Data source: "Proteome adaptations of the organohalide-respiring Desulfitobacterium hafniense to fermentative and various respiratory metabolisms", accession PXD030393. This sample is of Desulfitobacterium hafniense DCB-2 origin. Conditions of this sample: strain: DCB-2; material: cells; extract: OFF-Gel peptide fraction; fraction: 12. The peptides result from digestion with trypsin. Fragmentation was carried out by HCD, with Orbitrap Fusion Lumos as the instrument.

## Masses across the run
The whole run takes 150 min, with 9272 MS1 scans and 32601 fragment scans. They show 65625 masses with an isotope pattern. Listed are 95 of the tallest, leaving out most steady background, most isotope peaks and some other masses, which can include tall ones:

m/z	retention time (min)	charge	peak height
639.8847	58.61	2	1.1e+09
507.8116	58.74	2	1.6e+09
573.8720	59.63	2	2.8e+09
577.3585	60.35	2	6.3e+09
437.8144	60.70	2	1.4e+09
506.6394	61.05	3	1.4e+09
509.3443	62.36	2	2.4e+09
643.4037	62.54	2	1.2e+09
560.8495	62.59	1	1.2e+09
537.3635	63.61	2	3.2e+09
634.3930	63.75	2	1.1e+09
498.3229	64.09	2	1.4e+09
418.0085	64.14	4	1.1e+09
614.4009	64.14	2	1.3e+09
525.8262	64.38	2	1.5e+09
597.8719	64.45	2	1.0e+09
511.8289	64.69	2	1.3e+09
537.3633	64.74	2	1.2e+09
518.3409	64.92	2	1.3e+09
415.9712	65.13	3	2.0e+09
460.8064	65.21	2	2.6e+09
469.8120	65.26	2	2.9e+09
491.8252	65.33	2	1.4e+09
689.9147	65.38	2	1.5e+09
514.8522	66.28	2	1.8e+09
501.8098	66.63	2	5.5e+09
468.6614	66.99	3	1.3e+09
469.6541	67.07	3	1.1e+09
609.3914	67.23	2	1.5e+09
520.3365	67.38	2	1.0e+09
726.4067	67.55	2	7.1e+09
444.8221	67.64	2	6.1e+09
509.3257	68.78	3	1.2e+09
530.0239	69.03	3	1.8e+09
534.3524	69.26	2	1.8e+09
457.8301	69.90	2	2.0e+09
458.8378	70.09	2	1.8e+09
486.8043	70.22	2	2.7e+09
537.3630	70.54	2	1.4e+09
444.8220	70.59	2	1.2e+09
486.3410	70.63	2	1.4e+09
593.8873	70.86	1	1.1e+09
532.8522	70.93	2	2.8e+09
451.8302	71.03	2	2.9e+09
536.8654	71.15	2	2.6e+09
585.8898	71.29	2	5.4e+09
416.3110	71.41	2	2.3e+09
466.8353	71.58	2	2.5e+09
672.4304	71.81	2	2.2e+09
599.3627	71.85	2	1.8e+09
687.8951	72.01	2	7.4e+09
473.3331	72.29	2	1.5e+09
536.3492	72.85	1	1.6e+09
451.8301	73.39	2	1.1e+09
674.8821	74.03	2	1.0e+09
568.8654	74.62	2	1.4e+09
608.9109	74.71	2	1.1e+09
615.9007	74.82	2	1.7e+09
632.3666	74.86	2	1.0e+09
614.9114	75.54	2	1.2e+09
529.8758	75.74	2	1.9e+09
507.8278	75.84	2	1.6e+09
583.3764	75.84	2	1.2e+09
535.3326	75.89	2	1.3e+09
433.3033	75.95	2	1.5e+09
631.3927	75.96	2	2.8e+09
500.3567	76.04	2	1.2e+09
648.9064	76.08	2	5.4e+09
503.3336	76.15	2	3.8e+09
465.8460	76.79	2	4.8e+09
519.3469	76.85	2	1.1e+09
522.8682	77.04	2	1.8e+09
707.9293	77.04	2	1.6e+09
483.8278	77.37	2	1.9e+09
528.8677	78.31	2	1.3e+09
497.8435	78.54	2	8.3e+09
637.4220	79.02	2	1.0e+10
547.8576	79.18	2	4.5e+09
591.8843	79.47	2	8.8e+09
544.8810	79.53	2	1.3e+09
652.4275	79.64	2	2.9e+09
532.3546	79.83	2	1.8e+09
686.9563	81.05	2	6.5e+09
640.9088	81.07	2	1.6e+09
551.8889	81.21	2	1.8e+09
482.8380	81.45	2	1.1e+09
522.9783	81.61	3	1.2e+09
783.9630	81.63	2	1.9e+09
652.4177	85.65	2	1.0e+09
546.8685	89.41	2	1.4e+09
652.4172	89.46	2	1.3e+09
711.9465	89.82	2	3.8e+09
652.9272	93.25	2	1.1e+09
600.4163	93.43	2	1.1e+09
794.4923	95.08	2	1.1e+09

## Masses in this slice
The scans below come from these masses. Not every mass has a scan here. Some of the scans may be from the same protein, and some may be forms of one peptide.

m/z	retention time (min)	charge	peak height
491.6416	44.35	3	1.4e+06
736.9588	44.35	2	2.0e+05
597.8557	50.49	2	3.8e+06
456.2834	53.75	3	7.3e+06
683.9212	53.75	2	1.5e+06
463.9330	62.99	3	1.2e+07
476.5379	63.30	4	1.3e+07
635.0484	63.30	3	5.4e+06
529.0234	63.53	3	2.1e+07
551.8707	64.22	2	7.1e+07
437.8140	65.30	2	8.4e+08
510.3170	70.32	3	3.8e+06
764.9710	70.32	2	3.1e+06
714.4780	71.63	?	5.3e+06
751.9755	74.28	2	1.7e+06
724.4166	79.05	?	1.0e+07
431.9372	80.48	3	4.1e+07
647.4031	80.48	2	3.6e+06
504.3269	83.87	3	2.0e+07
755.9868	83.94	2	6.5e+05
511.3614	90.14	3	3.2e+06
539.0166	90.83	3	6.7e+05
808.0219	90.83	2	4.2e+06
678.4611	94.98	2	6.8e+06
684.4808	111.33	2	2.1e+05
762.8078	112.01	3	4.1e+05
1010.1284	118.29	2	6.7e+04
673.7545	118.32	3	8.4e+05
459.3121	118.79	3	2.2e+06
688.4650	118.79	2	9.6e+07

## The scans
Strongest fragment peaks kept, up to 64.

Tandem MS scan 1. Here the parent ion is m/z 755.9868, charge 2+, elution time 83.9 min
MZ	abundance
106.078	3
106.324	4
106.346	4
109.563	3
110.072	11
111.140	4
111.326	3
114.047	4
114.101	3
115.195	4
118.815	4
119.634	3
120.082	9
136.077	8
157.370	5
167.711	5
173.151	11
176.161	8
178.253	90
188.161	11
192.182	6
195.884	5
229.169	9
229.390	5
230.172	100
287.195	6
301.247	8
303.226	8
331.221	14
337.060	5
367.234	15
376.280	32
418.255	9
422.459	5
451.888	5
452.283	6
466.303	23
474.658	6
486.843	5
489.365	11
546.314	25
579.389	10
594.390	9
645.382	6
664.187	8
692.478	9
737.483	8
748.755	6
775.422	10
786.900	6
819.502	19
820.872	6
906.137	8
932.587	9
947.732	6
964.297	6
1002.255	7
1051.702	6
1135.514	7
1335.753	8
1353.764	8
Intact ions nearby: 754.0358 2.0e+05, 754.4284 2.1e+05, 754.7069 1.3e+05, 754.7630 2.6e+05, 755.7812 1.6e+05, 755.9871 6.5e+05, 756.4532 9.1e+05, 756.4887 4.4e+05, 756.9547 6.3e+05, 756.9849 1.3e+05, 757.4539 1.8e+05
Annotated peaks: y(1) +K(+229.16) = 376.280, y(3) +AF = 594.390, y(5) +PQ = 819.502, y(6) +L = 932.587, b(1) +(+229.16)-H = 367.234, b(2) +V = 466.303, b(3) +I = 579.389, b(4) +L = 692.478, Imm-H = 110.072, Imm-F = 120.082, whole tag = 230.172
Interpretation: (+229.16)-HVILPQAFK(+229.16)
Match confidence: firm
Alternative assignments: nothing close

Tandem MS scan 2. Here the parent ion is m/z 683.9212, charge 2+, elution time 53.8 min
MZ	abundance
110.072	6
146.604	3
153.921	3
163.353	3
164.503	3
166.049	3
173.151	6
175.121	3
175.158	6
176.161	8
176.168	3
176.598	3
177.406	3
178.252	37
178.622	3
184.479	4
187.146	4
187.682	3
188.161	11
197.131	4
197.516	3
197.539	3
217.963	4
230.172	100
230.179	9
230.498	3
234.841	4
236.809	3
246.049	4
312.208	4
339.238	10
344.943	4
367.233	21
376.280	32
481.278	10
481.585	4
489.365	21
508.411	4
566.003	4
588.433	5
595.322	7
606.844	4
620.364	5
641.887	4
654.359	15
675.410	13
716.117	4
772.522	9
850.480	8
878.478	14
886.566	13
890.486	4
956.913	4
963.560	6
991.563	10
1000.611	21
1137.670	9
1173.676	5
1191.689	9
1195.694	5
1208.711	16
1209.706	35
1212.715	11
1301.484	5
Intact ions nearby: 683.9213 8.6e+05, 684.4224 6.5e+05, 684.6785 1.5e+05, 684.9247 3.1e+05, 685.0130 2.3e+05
Annotated peaks: y(1) +K(+229.16) = 376.280, y(2) +L = 489.365, y(3) +V = 588.433, y(5) +SP = 772.522, y(6) +N = 886.566, y(7) +N = 1000.611, b(1) +(+229.16)-H = 367.233, b(2) +N = 481.278, b(3) +N = 595.322, b(6) +SPV = 878.478, b(7) +L = 991.563, a(1) = 339.238, a(6) = 850.480, prec-17^2 = 675.410, Imm-H = 110.072, whole tag = 230.172
Interpretation: (+229.16)-HNNSPVLK(+229.16)
Match confidence: firm
Alternative assignments: nothing close

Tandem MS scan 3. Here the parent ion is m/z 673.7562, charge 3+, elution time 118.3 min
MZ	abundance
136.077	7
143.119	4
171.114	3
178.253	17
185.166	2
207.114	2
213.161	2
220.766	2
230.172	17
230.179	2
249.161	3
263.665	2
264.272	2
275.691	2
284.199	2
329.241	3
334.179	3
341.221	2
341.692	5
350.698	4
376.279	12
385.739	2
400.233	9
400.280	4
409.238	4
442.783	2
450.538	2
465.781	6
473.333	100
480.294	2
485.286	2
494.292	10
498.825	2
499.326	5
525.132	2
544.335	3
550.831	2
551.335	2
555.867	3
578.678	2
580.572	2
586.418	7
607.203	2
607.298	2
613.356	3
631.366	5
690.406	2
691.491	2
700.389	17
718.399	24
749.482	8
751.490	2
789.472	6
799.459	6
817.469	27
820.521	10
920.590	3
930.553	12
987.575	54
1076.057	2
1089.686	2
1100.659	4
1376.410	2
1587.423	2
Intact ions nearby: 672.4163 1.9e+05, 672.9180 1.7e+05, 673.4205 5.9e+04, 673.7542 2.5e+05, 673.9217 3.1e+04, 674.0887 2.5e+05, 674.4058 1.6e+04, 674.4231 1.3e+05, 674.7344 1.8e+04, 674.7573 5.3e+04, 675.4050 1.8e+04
Annotated peaks: y(1) +K(+229.16) = 376.279, y(2) +P = 473.333, y(3) +I = 586.418, y(4) +Y = 749.482, y(5) +A = 820.521, y(8) +GIV = 1089.686, b(1) +(+229.16)-V = 329.241, b(2) +A = 400.280, b(4) +SG = 544.335, b(5) +S = 631.366, b(6) +S = 718.399, b(7) +V = 817.469, b(8) +L = 930.553, b(9) +G = 987.575, b(10) +I = 1100.659, b(5)-18 = 613.356, b(6)-18 = 700.389, b(7)-18 = 799.459, a(6) = 690.406, a(7) = 789.472, int LG-28 = 143.119, int LG = 171.114, int VL-28 = 185.166, int VL = 213.161, int LGI = 284.199, int VAY = 334.179, int GIVA = 341.221, Imm-Y = 136.077, whole tag = 230.172
Interpretation: (+229.16)-VASGSSVLGIVAYIPK(+229.16)
Match confidence: firm
Alternative assignments: nothing close

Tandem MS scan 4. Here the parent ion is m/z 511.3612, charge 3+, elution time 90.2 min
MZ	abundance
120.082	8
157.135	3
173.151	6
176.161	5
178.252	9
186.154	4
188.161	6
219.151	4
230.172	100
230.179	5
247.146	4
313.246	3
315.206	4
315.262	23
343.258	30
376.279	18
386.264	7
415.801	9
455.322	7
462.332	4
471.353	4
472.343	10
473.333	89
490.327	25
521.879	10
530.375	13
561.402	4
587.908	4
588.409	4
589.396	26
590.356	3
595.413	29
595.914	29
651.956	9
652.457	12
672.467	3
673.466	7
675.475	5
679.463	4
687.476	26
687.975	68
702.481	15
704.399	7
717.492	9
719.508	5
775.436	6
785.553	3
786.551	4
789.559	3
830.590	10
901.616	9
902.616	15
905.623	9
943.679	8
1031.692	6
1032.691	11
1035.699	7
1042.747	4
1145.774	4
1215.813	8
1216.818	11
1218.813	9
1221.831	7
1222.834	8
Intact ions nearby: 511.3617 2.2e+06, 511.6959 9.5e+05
Annotated peaks: y(1) +K(+229.16) = 376.279, y(2) +P = 473.333, y(3) +K(+229.16) = 830.590, y(3)^2 = 415.801, y(4) +I = 943.679, y(4)^2 = 472.343, y(5) +V = 1042.747, y(5)^2 = 521.879, y(6)^2 +F = 595.413, b(1) +(+229.16)-I = 343.258, b(2) +F = 490.327, b(3) +V = 589.396, b(4) +I = 702.481, b(5)^2 +K(+229.16) = 530.375, y(2)-18 = 455.322, a(1) = 315.262, a(2) = 462.332, a(3) = 561.402, int FV-28 = 219.151, int FV = 247.146, int IK(+229.16) = 471.353, int FVIK(+229.16) = 717.492, Imm-F = 120.082, whole tag = 230.172, y(6)^2 13C = 595.914
Interpretation: (+229.16)-IFVIK(+229.16)PK(+229.16)
Match confidence: firm
Alternative assignments: nothing close

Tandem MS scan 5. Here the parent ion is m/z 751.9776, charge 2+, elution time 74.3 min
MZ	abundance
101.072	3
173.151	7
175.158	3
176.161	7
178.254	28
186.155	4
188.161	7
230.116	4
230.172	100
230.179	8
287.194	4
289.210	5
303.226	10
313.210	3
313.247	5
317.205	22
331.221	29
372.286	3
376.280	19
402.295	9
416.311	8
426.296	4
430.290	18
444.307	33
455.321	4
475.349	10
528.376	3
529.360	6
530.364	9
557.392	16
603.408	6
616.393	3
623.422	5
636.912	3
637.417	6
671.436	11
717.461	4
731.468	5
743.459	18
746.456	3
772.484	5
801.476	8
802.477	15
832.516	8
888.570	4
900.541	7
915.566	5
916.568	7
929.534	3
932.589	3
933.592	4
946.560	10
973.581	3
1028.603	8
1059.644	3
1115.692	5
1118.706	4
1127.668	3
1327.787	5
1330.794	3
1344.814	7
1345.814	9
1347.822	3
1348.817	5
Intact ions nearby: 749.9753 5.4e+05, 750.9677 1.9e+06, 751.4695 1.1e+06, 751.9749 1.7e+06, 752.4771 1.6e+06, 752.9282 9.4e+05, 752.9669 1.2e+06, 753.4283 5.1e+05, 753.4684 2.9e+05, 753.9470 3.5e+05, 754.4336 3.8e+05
Annotated peaks: y(1) +K(+229.16) = 376.280, y(2) +V = 475.349, y(3) +Q = 603.408, y(4) +Q = 731.468, y(5) +T = 832.516, y(6) +N = 946.560, y(7) +I = 1059.644, b(1) +(+229.16)-T = 331.221, b(2) +L = 444.307, b(3) +I = 557.392, b(4) +N = 671.436, b(5) +T = 772.484, b(6) +Q = 900.541, b(7) +Q = 1028.603, b(8) +V = 1127.668, y(6)-17 = 929.534, b(2)-18 = 426.296, a(1) = 303.226, a(2) = 416.311, prec-17^2 = 743.459, Imm-Q = 101.072, whole tag = 230.172
Interpretation: (+229.16)-TLINTQQVK(+229.16)
Match confidence: firm
Alternative assignments: nothing close

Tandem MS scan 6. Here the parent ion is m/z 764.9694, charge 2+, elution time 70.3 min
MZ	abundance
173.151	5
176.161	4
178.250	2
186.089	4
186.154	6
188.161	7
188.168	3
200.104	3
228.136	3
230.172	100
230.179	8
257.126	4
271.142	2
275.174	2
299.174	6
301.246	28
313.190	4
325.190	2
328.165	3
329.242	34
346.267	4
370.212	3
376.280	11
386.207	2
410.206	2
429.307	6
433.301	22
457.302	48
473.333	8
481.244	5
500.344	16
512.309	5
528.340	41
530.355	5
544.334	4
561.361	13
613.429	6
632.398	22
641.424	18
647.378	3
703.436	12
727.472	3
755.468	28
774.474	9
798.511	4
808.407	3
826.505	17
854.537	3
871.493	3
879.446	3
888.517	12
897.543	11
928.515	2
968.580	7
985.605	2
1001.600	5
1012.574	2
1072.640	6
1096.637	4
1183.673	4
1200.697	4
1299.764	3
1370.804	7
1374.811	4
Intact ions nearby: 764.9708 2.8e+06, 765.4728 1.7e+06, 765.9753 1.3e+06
Annotated peaks: y(1) +K(+229.16) = 376.280, y(2) +G = 433.301, y(3) +Q = 561.361, y(4) +A = 632.398, y(5) +A = 703.436, y(6) +A = 774.474, y(7) +N = 888.517, y(8) +I = 1001.600, y(9) +A = 1072.640, y(10) +Q = 1200.697, b(1) +(+229.16)-V = 329.242, b(2) +Q = 457.302, b(3) +A = 528.340, b(4) +I = 641.424, b(5) +N = 755.468, b(6) +A = 826.505, b(7) +A = 897.543, b(8) +A = 968.580, b(9) +Q = 1096.637, y(3)-17 = 544.334, y(7)-17 = 871.493, y(10)-17 = 1183.673, a(1) = 301.246, a(2) = 429.307, a(3) = 500.344, a(4) = 613.429, a(5) = 727.472, a(6) = 798.511, int NA = 186.089, int QA = 200.104, int IN = 228.136, int NAA = 257.126, int AAQ = 271.142, int AIN = 299.174, int QAI = 313.190, int NAAA = 328.165, int AINA = 370.212, whole tag = 230.172
Interpretation: (+229.16)-VQAINAAAQGK(+229.16)
Match confidence: firm
Alternative assignments: nothing close

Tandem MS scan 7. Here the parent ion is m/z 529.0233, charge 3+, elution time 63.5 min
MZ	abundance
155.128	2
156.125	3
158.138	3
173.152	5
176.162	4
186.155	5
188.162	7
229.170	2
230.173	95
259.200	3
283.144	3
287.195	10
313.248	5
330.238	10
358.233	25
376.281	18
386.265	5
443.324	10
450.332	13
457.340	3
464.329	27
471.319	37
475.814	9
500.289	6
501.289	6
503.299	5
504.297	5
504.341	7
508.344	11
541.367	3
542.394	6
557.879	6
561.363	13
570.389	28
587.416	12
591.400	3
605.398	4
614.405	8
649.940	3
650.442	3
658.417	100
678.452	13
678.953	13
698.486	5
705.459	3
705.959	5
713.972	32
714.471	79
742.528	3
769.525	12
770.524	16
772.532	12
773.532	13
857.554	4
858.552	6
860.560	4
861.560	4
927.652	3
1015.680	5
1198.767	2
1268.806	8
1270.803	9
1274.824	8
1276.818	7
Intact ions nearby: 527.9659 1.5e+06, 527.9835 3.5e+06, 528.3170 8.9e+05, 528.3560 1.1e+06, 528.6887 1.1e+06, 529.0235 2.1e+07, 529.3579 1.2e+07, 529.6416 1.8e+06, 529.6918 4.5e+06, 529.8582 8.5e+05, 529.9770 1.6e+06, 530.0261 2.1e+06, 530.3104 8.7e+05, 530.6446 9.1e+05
Annotated peaks: y(1) +K(+229.16) = 376.281, y(2) +Q = 504.341, y(3) +G = 561.363, y(4) +P = 658.417, y(5) +K(+229.16) = 1015.680, y(5)^2 = 508.344, y(6)^2 +V = 557.879, y(8)^2 +AL = 649.940, b(1) +(+229.16)-G = 287.195, b(2) +A = 358.233, b(3) +L = 471.319, b(4) +V = 570.389, b(5) +K(+229.16) = 927.652, b(5)^2 = 464.329, b(7)^2 +PG = 541.367, b(8)^2 +Q = 605.398, a(1) = 259.200, a(2) = 330.238, a(3) = 443.324, a(4) = 542.394, int PGQ = 283.144, int VK(+229.16) = 457.340, whole tag = 230.173, y(8)^2 13C = 650.442
Interpretation: (+229.16)-GALVK(+229.16)PGQK(+229.16)
Match confidence: firm
Alternative assignments: nothing close

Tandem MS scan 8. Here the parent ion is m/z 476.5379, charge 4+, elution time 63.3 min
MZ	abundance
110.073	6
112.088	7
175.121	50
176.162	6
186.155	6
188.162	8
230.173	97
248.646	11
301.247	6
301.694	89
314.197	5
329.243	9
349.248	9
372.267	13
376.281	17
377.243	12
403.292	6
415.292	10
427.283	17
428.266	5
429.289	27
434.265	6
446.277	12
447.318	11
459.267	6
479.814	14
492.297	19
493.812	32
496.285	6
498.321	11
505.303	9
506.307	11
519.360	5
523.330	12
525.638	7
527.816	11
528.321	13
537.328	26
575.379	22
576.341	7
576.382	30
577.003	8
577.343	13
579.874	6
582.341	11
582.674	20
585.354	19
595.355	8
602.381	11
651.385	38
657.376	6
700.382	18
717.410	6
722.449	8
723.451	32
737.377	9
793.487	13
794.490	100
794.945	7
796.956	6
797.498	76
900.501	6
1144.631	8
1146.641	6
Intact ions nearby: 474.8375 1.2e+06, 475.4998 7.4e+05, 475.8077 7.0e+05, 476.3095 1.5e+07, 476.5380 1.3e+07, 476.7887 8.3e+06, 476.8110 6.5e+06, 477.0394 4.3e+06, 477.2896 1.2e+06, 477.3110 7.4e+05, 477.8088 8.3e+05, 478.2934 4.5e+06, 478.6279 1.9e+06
Annotated peaks: y(1) +R = 175.121, y(5) = 602.381, y(5)^2 = 301.694, y(6) +D = 717.410, y(8)^2 +SL = 459.267, y(12)^3 = 525.638, b(1) +(+229.16)-V = 329.243, b(3)^2 +GK(+229.16) = 372.267, b(4)^2 +N = 429.289, b(5)^2 +E = 493.812, b(6)^2 +S = 537.328, b(8)^2 +LD = 651.385, y(2)-17 = 314.197, y(3)-17 = 427.283, y(4)-17 = 498.321, y(5)-17 = 585.354, y(6)-17 = 700.382, y(8)-17 = 900.501, b(6)-18^2 = 528.321, a(1) = 301.247, int SALR = 428.266, Imm-R-17 = 112.088, whole tag = 230.173
Interpretation: (+229.16)-VGK(+229.16)NESLDSALRR
Match confidence: firm
Alternative assignments: nothing close

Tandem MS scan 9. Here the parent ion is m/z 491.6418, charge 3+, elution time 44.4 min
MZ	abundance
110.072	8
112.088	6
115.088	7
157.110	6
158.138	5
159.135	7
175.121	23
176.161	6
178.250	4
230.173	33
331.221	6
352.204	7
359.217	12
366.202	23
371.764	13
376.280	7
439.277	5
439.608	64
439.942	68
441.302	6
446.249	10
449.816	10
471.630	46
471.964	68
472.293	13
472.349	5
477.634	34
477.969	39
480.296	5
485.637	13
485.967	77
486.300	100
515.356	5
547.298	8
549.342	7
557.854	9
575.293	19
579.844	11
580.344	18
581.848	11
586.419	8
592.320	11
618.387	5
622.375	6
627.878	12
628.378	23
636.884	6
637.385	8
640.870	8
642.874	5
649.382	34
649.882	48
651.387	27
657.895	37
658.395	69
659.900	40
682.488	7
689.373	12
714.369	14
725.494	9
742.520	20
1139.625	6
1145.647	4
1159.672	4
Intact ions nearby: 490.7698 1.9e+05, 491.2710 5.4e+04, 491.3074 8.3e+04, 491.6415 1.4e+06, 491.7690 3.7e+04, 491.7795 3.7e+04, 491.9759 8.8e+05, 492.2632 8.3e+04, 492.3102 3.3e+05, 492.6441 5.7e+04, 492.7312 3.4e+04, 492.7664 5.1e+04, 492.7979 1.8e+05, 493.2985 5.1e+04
Annotated peaks: y(1) +R = 175.121, y(4) +PLK(+229.16) = 742.520, y(4)^2 = 371.764, y(5)^2 +R = 449.816, y(7)^2 +SE = 557.854, b(1) +(+229.16)-E = 359.217, b(2) +S = 446.249, b(3) +E = 575.293, b(4)^2 +R = 366.202, y(1)-18 = 157.110, y(2)-17 = 515.356, y(4)-17 = 725.494, y(5)-17^2 = 441.302, y(7)-17^2 = 549.342, b(4)-17 = 714.369, a(1) = 331.221, a(3) = 547.298, prec-18^3 = 485.637, prec-17^3 = 485.967, Imm-R-17 = 112.088, whole tag = 230.173, prec-17^3 13C = 486.300
Interpretation: (+229.16)-ESERPLK(+229.16)R
Match confidence: firm
Alternative assignments: nothing close

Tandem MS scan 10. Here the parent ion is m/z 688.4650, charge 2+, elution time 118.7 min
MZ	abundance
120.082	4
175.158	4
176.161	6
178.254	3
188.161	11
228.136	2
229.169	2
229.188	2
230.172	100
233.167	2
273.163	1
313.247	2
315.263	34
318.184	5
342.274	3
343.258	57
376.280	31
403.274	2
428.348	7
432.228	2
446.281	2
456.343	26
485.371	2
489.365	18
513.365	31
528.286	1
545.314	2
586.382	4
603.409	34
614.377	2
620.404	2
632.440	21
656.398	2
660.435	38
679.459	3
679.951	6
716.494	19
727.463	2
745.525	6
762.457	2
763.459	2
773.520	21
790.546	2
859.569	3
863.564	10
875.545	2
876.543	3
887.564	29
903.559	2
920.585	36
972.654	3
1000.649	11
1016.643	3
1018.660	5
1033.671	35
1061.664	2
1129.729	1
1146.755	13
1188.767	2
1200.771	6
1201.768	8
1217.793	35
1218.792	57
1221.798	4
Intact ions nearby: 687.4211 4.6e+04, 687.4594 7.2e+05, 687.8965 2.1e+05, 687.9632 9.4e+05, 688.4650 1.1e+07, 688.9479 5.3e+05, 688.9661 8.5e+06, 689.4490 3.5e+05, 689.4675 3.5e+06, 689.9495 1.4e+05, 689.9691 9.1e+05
Annotated peaks: y(1) +K(+229.16) = 376.280, y(2) +L = 489.365, y(3) +N = 603.409, y(4) +I = 716.494, y(5) +F = 863.564, y(6) +G = 920.585, y(7) +L = 1033.671, b(1) +(+229.16)-L = 343.258, b(2) +L = 456.343, b(3) +G = 513.365, b(4) +F = 660.435, b(5) +I = 773.520, b(6) +N = 887.564, b(7) +L = 1000.649, y(3)-17 = 586.382, y(6)-17 = 903.559, y(7)-17 = 1016.643, a(1) = 315.263, a(2) = 428.348, a(3) = 485.371, a(4) = 632.440, a(5) = 745.525, a(6) = 859.569, a(7) = 972.654, prec-18^2 = 679.459, prec-17^2 = 679.951, int IN = 228.136, int LGF = 318.184, int GFIN = 432.228, Imm-F = 120.082, whole tag = 230.172
Interpretation: (+229.16)-LLGFINLK(+229.16)
Match confidence: firm
Alternative assignments: nothing close

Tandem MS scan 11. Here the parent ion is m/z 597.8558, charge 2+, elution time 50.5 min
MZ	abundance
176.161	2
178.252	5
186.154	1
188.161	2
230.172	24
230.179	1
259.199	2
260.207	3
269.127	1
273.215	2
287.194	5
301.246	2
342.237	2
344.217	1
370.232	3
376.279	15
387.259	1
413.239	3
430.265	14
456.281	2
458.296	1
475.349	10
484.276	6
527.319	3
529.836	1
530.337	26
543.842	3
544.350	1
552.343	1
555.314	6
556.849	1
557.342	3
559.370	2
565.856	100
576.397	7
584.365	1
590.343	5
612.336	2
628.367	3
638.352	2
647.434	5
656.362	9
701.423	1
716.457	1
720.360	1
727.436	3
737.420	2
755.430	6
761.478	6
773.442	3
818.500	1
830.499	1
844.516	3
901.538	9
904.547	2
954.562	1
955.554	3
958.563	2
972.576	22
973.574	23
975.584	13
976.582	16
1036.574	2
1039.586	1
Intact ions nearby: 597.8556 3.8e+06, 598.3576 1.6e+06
Annotated peaks: y(1) +K(+229.16) = 376.279, y(2) +V = 475.349, y(3) +T = 576.397, y(4) +A = 647.434, y(5) +N = 761.478, b(1) +(+229.16)-G = 287.194, b(5) = 720.360, y(3)-17 = 559.370, y(6)-64 = 844.516, b(2)-64 = 370.232, b(3)-64 = 484.276, b(4)-64 = 555.314, b(5)-64 = 656.362, b(6)-64 = 755.430, a(1) = 259.199, prec-64^2 = 565.856, whole tag = 230.172
Interpretation: (+229.16)-GM(+15.99)NATVK(+229.16)
Match confidence: good
Alternative assignments: nothing close

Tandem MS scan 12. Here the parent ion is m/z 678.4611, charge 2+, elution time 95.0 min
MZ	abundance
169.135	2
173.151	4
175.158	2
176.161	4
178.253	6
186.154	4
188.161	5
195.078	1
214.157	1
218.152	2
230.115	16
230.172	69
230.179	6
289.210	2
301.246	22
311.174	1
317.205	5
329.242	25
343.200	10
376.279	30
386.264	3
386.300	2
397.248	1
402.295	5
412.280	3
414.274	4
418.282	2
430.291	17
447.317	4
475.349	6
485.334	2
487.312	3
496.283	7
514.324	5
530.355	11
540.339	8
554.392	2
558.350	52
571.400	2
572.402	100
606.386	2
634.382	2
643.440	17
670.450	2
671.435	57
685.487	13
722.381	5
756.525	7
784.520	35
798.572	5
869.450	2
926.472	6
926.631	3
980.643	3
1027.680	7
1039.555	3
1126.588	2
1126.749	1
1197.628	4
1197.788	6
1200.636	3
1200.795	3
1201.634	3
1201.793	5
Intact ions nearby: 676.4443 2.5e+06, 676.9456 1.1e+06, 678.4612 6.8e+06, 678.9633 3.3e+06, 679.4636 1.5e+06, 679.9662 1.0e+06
Annotated peaks: y(1) +K(+229.16) = 376.279, y(2) +V = 475.349, y(3) +P = 572.402, y(4) +I = 685.487, y(5) +L = 798.572, y(6) +Q = 926.631, y(7) +T = 1027.680, b(1) +(+229.16)-V = 329.242, b(2) +T = 430.291, b(3) +Q = 558.350, b(4) +L = 671.435, b(5) +I = 784.520, b(7) +PV = 980.643, y(3)-18 = 554.392, b(2)-18 = 412.280, b(3)-18 = 540.339, a(1) = 301.246, a(2) = 402.295, a(3) = 530.355, a(4) = 643.440, a(5) = 756.525, int TQ = 230.115, int TQL = 343.200, whole tag = 230.172
Interpretation: (+229.16)-VTQLIPVK(+229.16)
Match confidence: firm
Alternative assignments: nothing close

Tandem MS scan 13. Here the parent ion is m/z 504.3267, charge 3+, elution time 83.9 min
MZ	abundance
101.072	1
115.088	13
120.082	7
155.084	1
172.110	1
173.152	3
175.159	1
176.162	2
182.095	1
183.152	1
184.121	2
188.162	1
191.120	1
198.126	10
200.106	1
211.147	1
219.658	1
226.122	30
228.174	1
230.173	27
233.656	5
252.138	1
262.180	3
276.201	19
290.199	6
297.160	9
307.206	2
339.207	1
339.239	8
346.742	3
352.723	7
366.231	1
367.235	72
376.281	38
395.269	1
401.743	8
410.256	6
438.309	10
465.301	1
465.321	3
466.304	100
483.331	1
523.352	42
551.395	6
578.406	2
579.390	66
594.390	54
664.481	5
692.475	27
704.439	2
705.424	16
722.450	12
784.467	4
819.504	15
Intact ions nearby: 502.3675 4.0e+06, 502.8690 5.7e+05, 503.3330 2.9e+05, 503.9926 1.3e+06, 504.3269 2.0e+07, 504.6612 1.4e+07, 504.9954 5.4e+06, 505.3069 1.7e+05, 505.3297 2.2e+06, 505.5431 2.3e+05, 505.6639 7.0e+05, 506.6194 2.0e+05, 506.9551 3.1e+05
The same neutral mass as scan 1, at another charge and at about the same time. Shared peaks include that scan's b(1), b(2), b(3), b(4), y(1), y(3) and y(5).
Annotated peaks: y(1) +K(+229.16) = 376.281, y(2) +F = 523.352, y(2)^2 = 262.180, y(3) +A = 594.390, y(4) +Q = 722.450, y(5) +P = 819.504, y(5)^2 = 410.256, b(1) +(+229.16)-H = 367.235, b(1)^2 = 184.121, b(2) +V = 466.304, b(2)^2 = 233.656, b(3) +I = 579.390, b(3)^2 = 290.199, b(4) +L = 692.475, b(4)^2 = 346.742, b(5)^2 +P = 395.269, y(4)-18 = 704.439, y(4)-17 = 705.424, y(5)-17^2 = 401.743, a(1) = 339.239, a(2) = 438.309, a(3) = 551.395, a(4) = 664.481, int QA-28 = 172.110, int LP-28 = 183.152, int PQ-28 = 198.126, int QA = 200.106, int LP = 211.147, int PQ = 226.122, int PQA = 297.160, int LPQ = 339.207, Imm-Q = 101.072, Imm-F = 120.082, whole tag = 230.173
Interpretation: (+229.16)-HVILPQAFK(+229.16)
Match confidence: firm
Alternative assignments: nothing close

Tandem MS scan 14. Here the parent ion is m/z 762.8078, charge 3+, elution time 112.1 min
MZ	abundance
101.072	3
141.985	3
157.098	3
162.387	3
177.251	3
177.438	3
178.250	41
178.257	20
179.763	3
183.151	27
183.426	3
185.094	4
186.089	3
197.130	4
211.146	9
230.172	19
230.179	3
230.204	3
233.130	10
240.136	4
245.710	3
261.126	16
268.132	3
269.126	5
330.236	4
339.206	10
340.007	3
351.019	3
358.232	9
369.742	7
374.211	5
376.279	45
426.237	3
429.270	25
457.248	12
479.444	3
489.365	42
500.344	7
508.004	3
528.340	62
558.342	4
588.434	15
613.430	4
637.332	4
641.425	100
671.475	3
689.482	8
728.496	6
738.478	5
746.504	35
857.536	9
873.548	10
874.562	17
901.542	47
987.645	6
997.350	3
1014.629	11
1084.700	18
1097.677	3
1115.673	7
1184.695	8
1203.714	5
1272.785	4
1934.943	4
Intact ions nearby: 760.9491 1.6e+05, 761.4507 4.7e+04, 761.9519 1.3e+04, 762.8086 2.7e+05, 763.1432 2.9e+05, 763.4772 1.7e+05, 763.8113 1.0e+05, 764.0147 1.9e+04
Annotated peaks: y(1) +K(+229.16) = 376.279, y(2) +I = 489.365, y(3) +V = 588.434, y(4) +T = 689.482, y(5) +G = 746.504, y(6) +Q = 874.562, y(7) +I = 987.645, y(8) +P = 1084.700, y(10) +TS = 1272.785, b(1) +(+229.16)-Q = 358.232, b(2) +A = 429.270, b(3) +V = 528.340, b(4) +L = 641.425, b(5) +P = 738.478, b(6) +Y = 901.542, b(7) +I = 1014.629, b(8) +T = 1115.673, y(4)-18 = 671.475, y(5)-18 = 728.496, y(6)-17 = 857.536, b(9)-18 = 1184.695, a(1) = 330.236, a(3) = 500.344, a(4) = 613.430, a(6) = 873.548, int SP-28 = 157.098, int LP-28 = 183.151, int SP = 185.094, int QG = 186.089, int LP = 211.146, int PY-28 = 233.130, int PY = 261.126, int PIQ = 339.206, int LPY = 374.211, int SPIQ = 426.237, Imm-Q = 101.072, whole tag = 230.172
Interpretation: (+229.16)-QAVLPYITSPIQGTVIK(+229.16)
Match confidence: firm
Alternative assignments: nothing close

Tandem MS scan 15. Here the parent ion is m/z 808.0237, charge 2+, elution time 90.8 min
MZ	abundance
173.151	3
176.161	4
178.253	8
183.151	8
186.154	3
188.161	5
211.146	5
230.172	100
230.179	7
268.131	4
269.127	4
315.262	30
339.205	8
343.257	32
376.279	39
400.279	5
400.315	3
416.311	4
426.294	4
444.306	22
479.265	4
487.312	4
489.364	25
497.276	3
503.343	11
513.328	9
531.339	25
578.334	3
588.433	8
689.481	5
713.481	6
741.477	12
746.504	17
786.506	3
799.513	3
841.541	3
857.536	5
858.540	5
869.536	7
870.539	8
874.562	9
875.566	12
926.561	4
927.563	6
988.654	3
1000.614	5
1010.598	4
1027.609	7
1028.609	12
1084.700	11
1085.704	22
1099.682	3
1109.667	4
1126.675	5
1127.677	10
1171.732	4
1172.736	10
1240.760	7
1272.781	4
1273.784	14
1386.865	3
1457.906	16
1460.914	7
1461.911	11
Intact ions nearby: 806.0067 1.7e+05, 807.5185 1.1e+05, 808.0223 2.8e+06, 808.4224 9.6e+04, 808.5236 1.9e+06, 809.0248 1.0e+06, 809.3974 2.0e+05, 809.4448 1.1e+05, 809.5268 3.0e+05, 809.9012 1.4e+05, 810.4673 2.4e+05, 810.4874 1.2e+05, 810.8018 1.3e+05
Relative to scan 14, the neutral mass is about 671.37 Da lighter. Recurring here: that scan's y(1), y(2), y(3), y(4), y(5), y(6), y(8) and y(10). Shifted by that mass: scan 14's b(7) to 343.257 (b(1) here), b(8) to 444.306 (b(2) here).
Annotated peaks: y(1) +K(+229.16) = 376.279, y(2) +I = 489.364, y(3) +V = 588.433, y(4) +T = 689.481, y(5) +G = 746.504, y(6) +Q = 874.562, y(8) +PI = 1084.700, y(9) +S = 1171.732, y(10) +T = 1272.781, b(1) +(+229.16)-I = 343.257, b(2) +T = 444.306, b(3) +S = 531.339, b(5) +PI = 741.477, b(6) +Q = 869.536, b(7) +G = 926.561, b(8) +T = 1027.609, b(9) +V = 1126.675, y(6)-17 = 857.536, b(2)-18 = 426.294, b(3)-18 = 513.328, a(1) = 315.262, a(2) = 416.311, a(3) = 503.343, a(5) = 713.481, a(6) = 841.541, prec-17^2 = 799.513, int PI-28 = 183.151, int PI = 211.146, int PIQ = 339.205, int PIQGT = 497.276, whole tag = 230.172
Interpretation: (+229.16)-ITSPIQGTVIK(+229.16)
Match confidence: firm
Alternative assignments: nothing close

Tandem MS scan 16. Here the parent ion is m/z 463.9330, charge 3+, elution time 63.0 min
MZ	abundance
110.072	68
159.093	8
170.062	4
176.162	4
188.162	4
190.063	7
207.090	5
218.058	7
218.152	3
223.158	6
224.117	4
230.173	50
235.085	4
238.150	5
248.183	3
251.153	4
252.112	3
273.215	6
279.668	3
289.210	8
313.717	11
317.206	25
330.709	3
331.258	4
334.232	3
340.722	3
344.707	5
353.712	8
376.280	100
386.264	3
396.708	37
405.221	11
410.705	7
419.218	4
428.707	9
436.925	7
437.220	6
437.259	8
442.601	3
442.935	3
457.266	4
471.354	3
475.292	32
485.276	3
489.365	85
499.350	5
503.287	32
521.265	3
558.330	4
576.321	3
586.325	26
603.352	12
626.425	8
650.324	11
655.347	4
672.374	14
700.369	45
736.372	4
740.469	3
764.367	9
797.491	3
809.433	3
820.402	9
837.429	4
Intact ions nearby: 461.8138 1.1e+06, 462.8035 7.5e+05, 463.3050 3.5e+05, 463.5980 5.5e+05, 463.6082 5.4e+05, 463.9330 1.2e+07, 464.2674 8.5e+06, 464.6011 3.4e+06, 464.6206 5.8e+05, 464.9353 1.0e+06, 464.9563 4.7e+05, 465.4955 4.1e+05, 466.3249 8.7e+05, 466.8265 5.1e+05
Annotated peaks: y(1) +K(+229.16) = 376.280, y(2) +L = 489.365, y(3) +H = 626.425, y(3)^2 = 313.717, y(4) +N = 740.469, b(1) +(+229.16)-S = 317.206, b(2) +W = 503.287, b(3) +M(+15.99) = 650.324, b(4) +N = 764.367, y(2)-18 = 471.354, b(2)-18 = 485.276, b(3)-64 = 586.325, b(4)-64 = 700.369, b(5)-64 = 837.429, a(1) = 289.210, a(2) = 475.292, a(4) = 736.372, prec-64^3 = 442.601, int HL-28 = 223.158, int NH-28 = 224.117, int HL = 251.153, int NH = 252.112, Imm-H = 110.072, Imm-W = 159.093, whole tag = 230.173, prec-64^3 13C = 442.935
Interpretation: (+229.16)-SWM(+15.99)NHLK(+229.16)
Match confidence: firm
Alternative assignments: nothing close

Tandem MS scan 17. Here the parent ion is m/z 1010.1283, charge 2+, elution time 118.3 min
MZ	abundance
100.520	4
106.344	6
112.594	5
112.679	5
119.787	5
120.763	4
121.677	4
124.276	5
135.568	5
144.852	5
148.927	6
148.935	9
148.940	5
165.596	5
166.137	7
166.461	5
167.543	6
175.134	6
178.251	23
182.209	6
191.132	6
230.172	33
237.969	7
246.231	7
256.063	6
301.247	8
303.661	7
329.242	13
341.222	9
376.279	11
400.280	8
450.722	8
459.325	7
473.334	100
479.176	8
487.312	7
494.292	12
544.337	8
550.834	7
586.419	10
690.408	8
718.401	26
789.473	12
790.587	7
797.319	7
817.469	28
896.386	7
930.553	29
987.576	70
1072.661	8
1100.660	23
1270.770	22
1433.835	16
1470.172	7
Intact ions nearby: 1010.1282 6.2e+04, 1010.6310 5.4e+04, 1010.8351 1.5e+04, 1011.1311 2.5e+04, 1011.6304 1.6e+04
Same neutral mass as scan 3, in a different charge state and at about the same time. Shared peaks include that scan's b(6), b(7), b(8), b(9), b(10), y(1), y(2) and y(3).
Annotated peaks: y(1) +K(+229.16) = 376.279, y(2) +P = 473.334, y(3) +I = 586.419, b(1) +(+229.16)-V = 329.242, b(2) +A = 400.280, b(3) +S = 487.312, b(4) +G = 544.337, b(6) +SS = 718.401, b(7) +V = 817.469, b(8) +L = 930.553, b(9) +G = 987.576, b(10) +I = 1100.660, b(12) +VA = 1270.770, b(13) +Y = 1433.835, y(8)-17 = 1072.661, a(1) = 301.247, a(6) = 690.408, a(7) = 789.473, int GIVA = 341.222, whole tag = 230.172
Interpretation: (+229.16)-VASGSSVLGIVAYIPK(+229.16)
Match confidence: firm
Alternative assignments: nothing close

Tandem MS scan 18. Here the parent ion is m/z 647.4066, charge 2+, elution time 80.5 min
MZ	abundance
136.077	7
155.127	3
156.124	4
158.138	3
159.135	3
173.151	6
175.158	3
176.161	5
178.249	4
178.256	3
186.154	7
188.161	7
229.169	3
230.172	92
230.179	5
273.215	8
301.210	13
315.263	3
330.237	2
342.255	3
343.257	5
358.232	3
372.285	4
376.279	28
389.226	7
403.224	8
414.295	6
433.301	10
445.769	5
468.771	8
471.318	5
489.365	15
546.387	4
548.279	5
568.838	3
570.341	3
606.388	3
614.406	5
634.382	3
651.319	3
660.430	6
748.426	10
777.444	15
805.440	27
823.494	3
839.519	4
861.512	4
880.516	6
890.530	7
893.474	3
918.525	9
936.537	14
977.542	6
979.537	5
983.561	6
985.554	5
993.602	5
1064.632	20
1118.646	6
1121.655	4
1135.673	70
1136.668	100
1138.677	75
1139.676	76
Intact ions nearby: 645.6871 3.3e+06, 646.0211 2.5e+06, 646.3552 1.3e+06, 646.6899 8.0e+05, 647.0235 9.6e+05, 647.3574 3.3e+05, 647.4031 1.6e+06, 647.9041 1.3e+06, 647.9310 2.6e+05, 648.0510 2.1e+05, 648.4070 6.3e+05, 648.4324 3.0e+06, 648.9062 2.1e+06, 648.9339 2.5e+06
Annotated peaks: y(1) +K(+229.16) = 376.279, y(2) +G = 433.301, y(3) +L = 546.387, y(4) +N = 660.430, y(5) +Y = 823.494, y(6) +G = 880.516, y(7) +L = 993.602, b(1) +(+229.16)-A = 301.210, b(2) +L = 414.295, b(3) +G = 471.318, b(4) +Y = 634.382, b(5) +N = 748.426, b(6) +L = 861.512, b(7) +G = 918.525, a(1) = 273.215, a(4) = 606.388, Imm-Y = 136.077, whole tag = 230.172
Interpretation: (+229.16)-ALGYNLGK(+229.16)
Match confidence: firm
Alternative assignments: nothing close

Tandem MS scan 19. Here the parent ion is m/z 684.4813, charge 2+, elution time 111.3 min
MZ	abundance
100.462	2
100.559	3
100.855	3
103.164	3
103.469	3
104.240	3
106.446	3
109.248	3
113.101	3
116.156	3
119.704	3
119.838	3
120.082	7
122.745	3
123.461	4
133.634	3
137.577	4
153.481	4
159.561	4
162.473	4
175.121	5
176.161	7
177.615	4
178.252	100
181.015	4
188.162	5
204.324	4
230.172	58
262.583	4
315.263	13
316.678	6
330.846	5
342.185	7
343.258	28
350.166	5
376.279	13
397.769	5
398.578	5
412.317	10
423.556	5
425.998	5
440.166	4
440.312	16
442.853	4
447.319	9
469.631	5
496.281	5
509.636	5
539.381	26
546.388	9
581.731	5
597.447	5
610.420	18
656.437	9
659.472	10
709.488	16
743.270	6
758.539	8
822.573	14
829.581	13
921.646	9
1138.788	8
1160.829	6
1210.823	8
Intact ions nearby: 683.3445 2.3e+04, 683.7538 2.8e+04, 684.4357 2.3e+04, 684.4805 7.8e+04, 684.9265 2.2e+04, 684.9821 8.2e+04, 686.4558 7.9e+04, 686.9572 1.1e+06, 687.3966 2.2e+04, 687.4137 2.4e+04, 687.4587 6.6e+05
Annotated peaks: y(1) +K(+229.16) = 376.279, y(2) +A = 447.319, y(3) +V = 546.388, y(4) +L = 659.472, y(5) +V = 758.539, y(6) +A = 829.581, b(2) +(+229.16)-PL = 440.312, b(3) +V = 539.381, b(4) +A = 610.420, b(5) +V = 709.488, b(6) +L = 822.573, b(7) +V = 921.646, a(2) = 412.317, whole tag = 230.172
Interpretation: (+229.16)-PLVAVLVAK(+229.16)
Match confidence: firm
Alternative assignments: nothing close

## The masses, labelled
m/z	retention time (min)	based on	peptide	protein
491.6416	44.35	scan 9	(+229.16)-ESERPLK(+229.16)R	4Fe-4S ferredoxin iron-sulfur binding domain protein (B8FX58)
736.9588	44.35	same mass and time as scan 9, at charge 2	(+229.16)-ESERPLK(+229.16)R	4Fe-4S ferredoxin iron-sulfur binding domain protein (B8FX58)
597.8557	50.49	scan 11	(+229.16)-GM(+15.99)NATVK(+229.16)	Secretion protein HlyD family protein (B8FRD8)
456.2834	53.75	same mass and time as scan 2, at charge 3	(+229.16)-HNNSPVLK(+229.16)	Chromate transporter (B8FXE6)
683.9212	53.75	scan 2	(+229.16)-HNNSPVLK(+229.16)	Chromate transporter (B8FXE6)
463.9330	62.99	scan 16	(+229.16)-SWM(+15.99)NHLK(+229.16)	4Fe-4S ferredoxin iron-sulfur binding domain protein (B8FX58)
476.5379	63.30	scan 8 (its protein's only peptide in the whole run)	(+229.16)-VGK(+229.16)NESLDSALRR	rpsU (rests on one peptide)
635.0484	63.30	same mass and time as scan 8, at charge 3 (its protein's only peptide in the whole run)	(+229.16)-VGK(+229.16)NESLDSALRR	rpsU (rests on one peptide)
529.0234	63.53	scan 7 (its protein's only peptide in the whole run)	(+229.16)-GALVK(+229.16)PGQK(+229.16)	Efflux transporter, RND family, MFP subunit (B8G1J9) (rests on one peptide)
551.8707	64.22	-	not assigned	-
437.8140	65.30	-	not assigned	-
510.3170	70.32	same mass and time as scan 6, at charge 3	(+229.16)-VQAINAAAQGK(+229.16)	Secretion protein HlyD family protein (B8FRD8)
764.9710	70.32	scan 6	(+229.16)-VQAINAAAQGK(+229.16)	Secretion protein HlyD family protein (B8FRD8)
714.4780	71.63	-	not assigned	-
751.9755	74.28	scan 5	(+229.16)-TLINTQQVK(+229.16)	Secretion protein HlyD family protein (B8FRD8)
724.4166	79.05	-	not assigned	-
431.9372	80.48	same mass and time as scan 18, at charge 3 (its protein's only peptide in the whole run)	(+229.16)-ALGYNLGK(+229.16)	tRNA threonylcarbamoyladenosine biosynthesis protein TsaE (B8G2C8) (rests on one peptide)
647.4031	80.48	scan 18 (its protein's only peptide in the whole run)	(+229.16)-ALGYNLGK(+229.16)	tRNA threonylcarbamoyladenosine biosynthesis protein TsaE (B8G2C8) (rests on one peptide)
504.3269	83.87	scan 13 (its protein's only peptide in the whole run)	(+229.16)-HVILPQAFK(+229.16)	Polar amino acid ABC transporter, inner membrane subunit (B8FYZ4) (rests on one peptide)
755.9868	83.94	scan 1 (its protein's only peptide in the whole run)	(+229.16)-HVILPQAFK(+229.16)	Polar amino acid ABC transporter, inner membrane subunit (B8FYZ4) (rests on one peptide)
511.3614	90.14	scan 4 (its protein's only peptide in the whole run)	(+229.16)-IFVIK(+229.16)PK(+229.16)	Transcriptional regulator, XRE family (B8FPS8) (rests on one peptide)
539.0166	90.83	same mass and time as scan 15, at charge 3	(+229.16)-ITSPIQGTVIK(+229.16)	Secretion protein HlyD family protein (B8FRD8)
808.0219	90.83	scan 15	(+229.16)-ITSPIQGTVIK(+229.16)	Secretion protein HlyD family protein (B8FRD8)
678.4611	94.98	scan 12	(+229.16)-VTQLIPVK(+229.16)	Secretion protein HlyD family protein (B8FRD8)
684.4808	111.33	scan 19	(+229.16)-PLVAVLVAK(+229.16)	Chromate transporter (B8FXE6)
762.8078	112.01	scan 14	(+229.16)-QAVLPYITSPIQGTVIK(+229.16)	Secretion protein HlyD family protein (B8FRD8)
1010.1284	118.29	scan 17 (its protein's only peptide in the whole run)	(+229.16)-VASGSSVLGIVAYIPK(+229.16)	Transcriptional regulator, LysR family (B8FRG0) (rests on one peptide)
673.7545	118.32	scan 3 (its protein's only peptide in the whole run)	(+229.16)-VASGSSVLGIVAYIPK(+229.16)	Transcriptional regulator, LysR family (B8FRG0) (rests on one peptide)
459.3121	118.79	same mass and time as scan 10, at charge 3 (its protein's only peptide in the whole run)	(+229.16)-LLGFINLK(+229.16)	Membrane bound protein (B8FW14) (rests on one peptide)
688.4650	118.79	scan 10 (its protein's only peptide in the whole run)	(+229.16)-LLGFINLK(+229.16)	Membrane bound protein (B8FW14) (rests on one peptide)

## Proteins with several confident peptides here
- Scans 2 and 19: 2 peptides of Chromate transporter (Dhaf_2841, B8FXE6). These scans cover residues 101-108 and 116-124 of its 173 residues.
- Scans 5, 6, 11, 12, 14 and 15: 6 peptides of Secretion protein HlyD family protein (Dhaf_2016, B8FRD8). These scans cover residues 95-111, 197-204, 218-224, 437-445 and 468-478 of its 517 residues.
- Scans 9 and 16: 2 peptides of 4Fe-4S ferredoxin iron-sulfur binding domain protein (Dhaf_0881, B8FX58). These scans cover residues 37-44 and 154-160 of its 166 residues.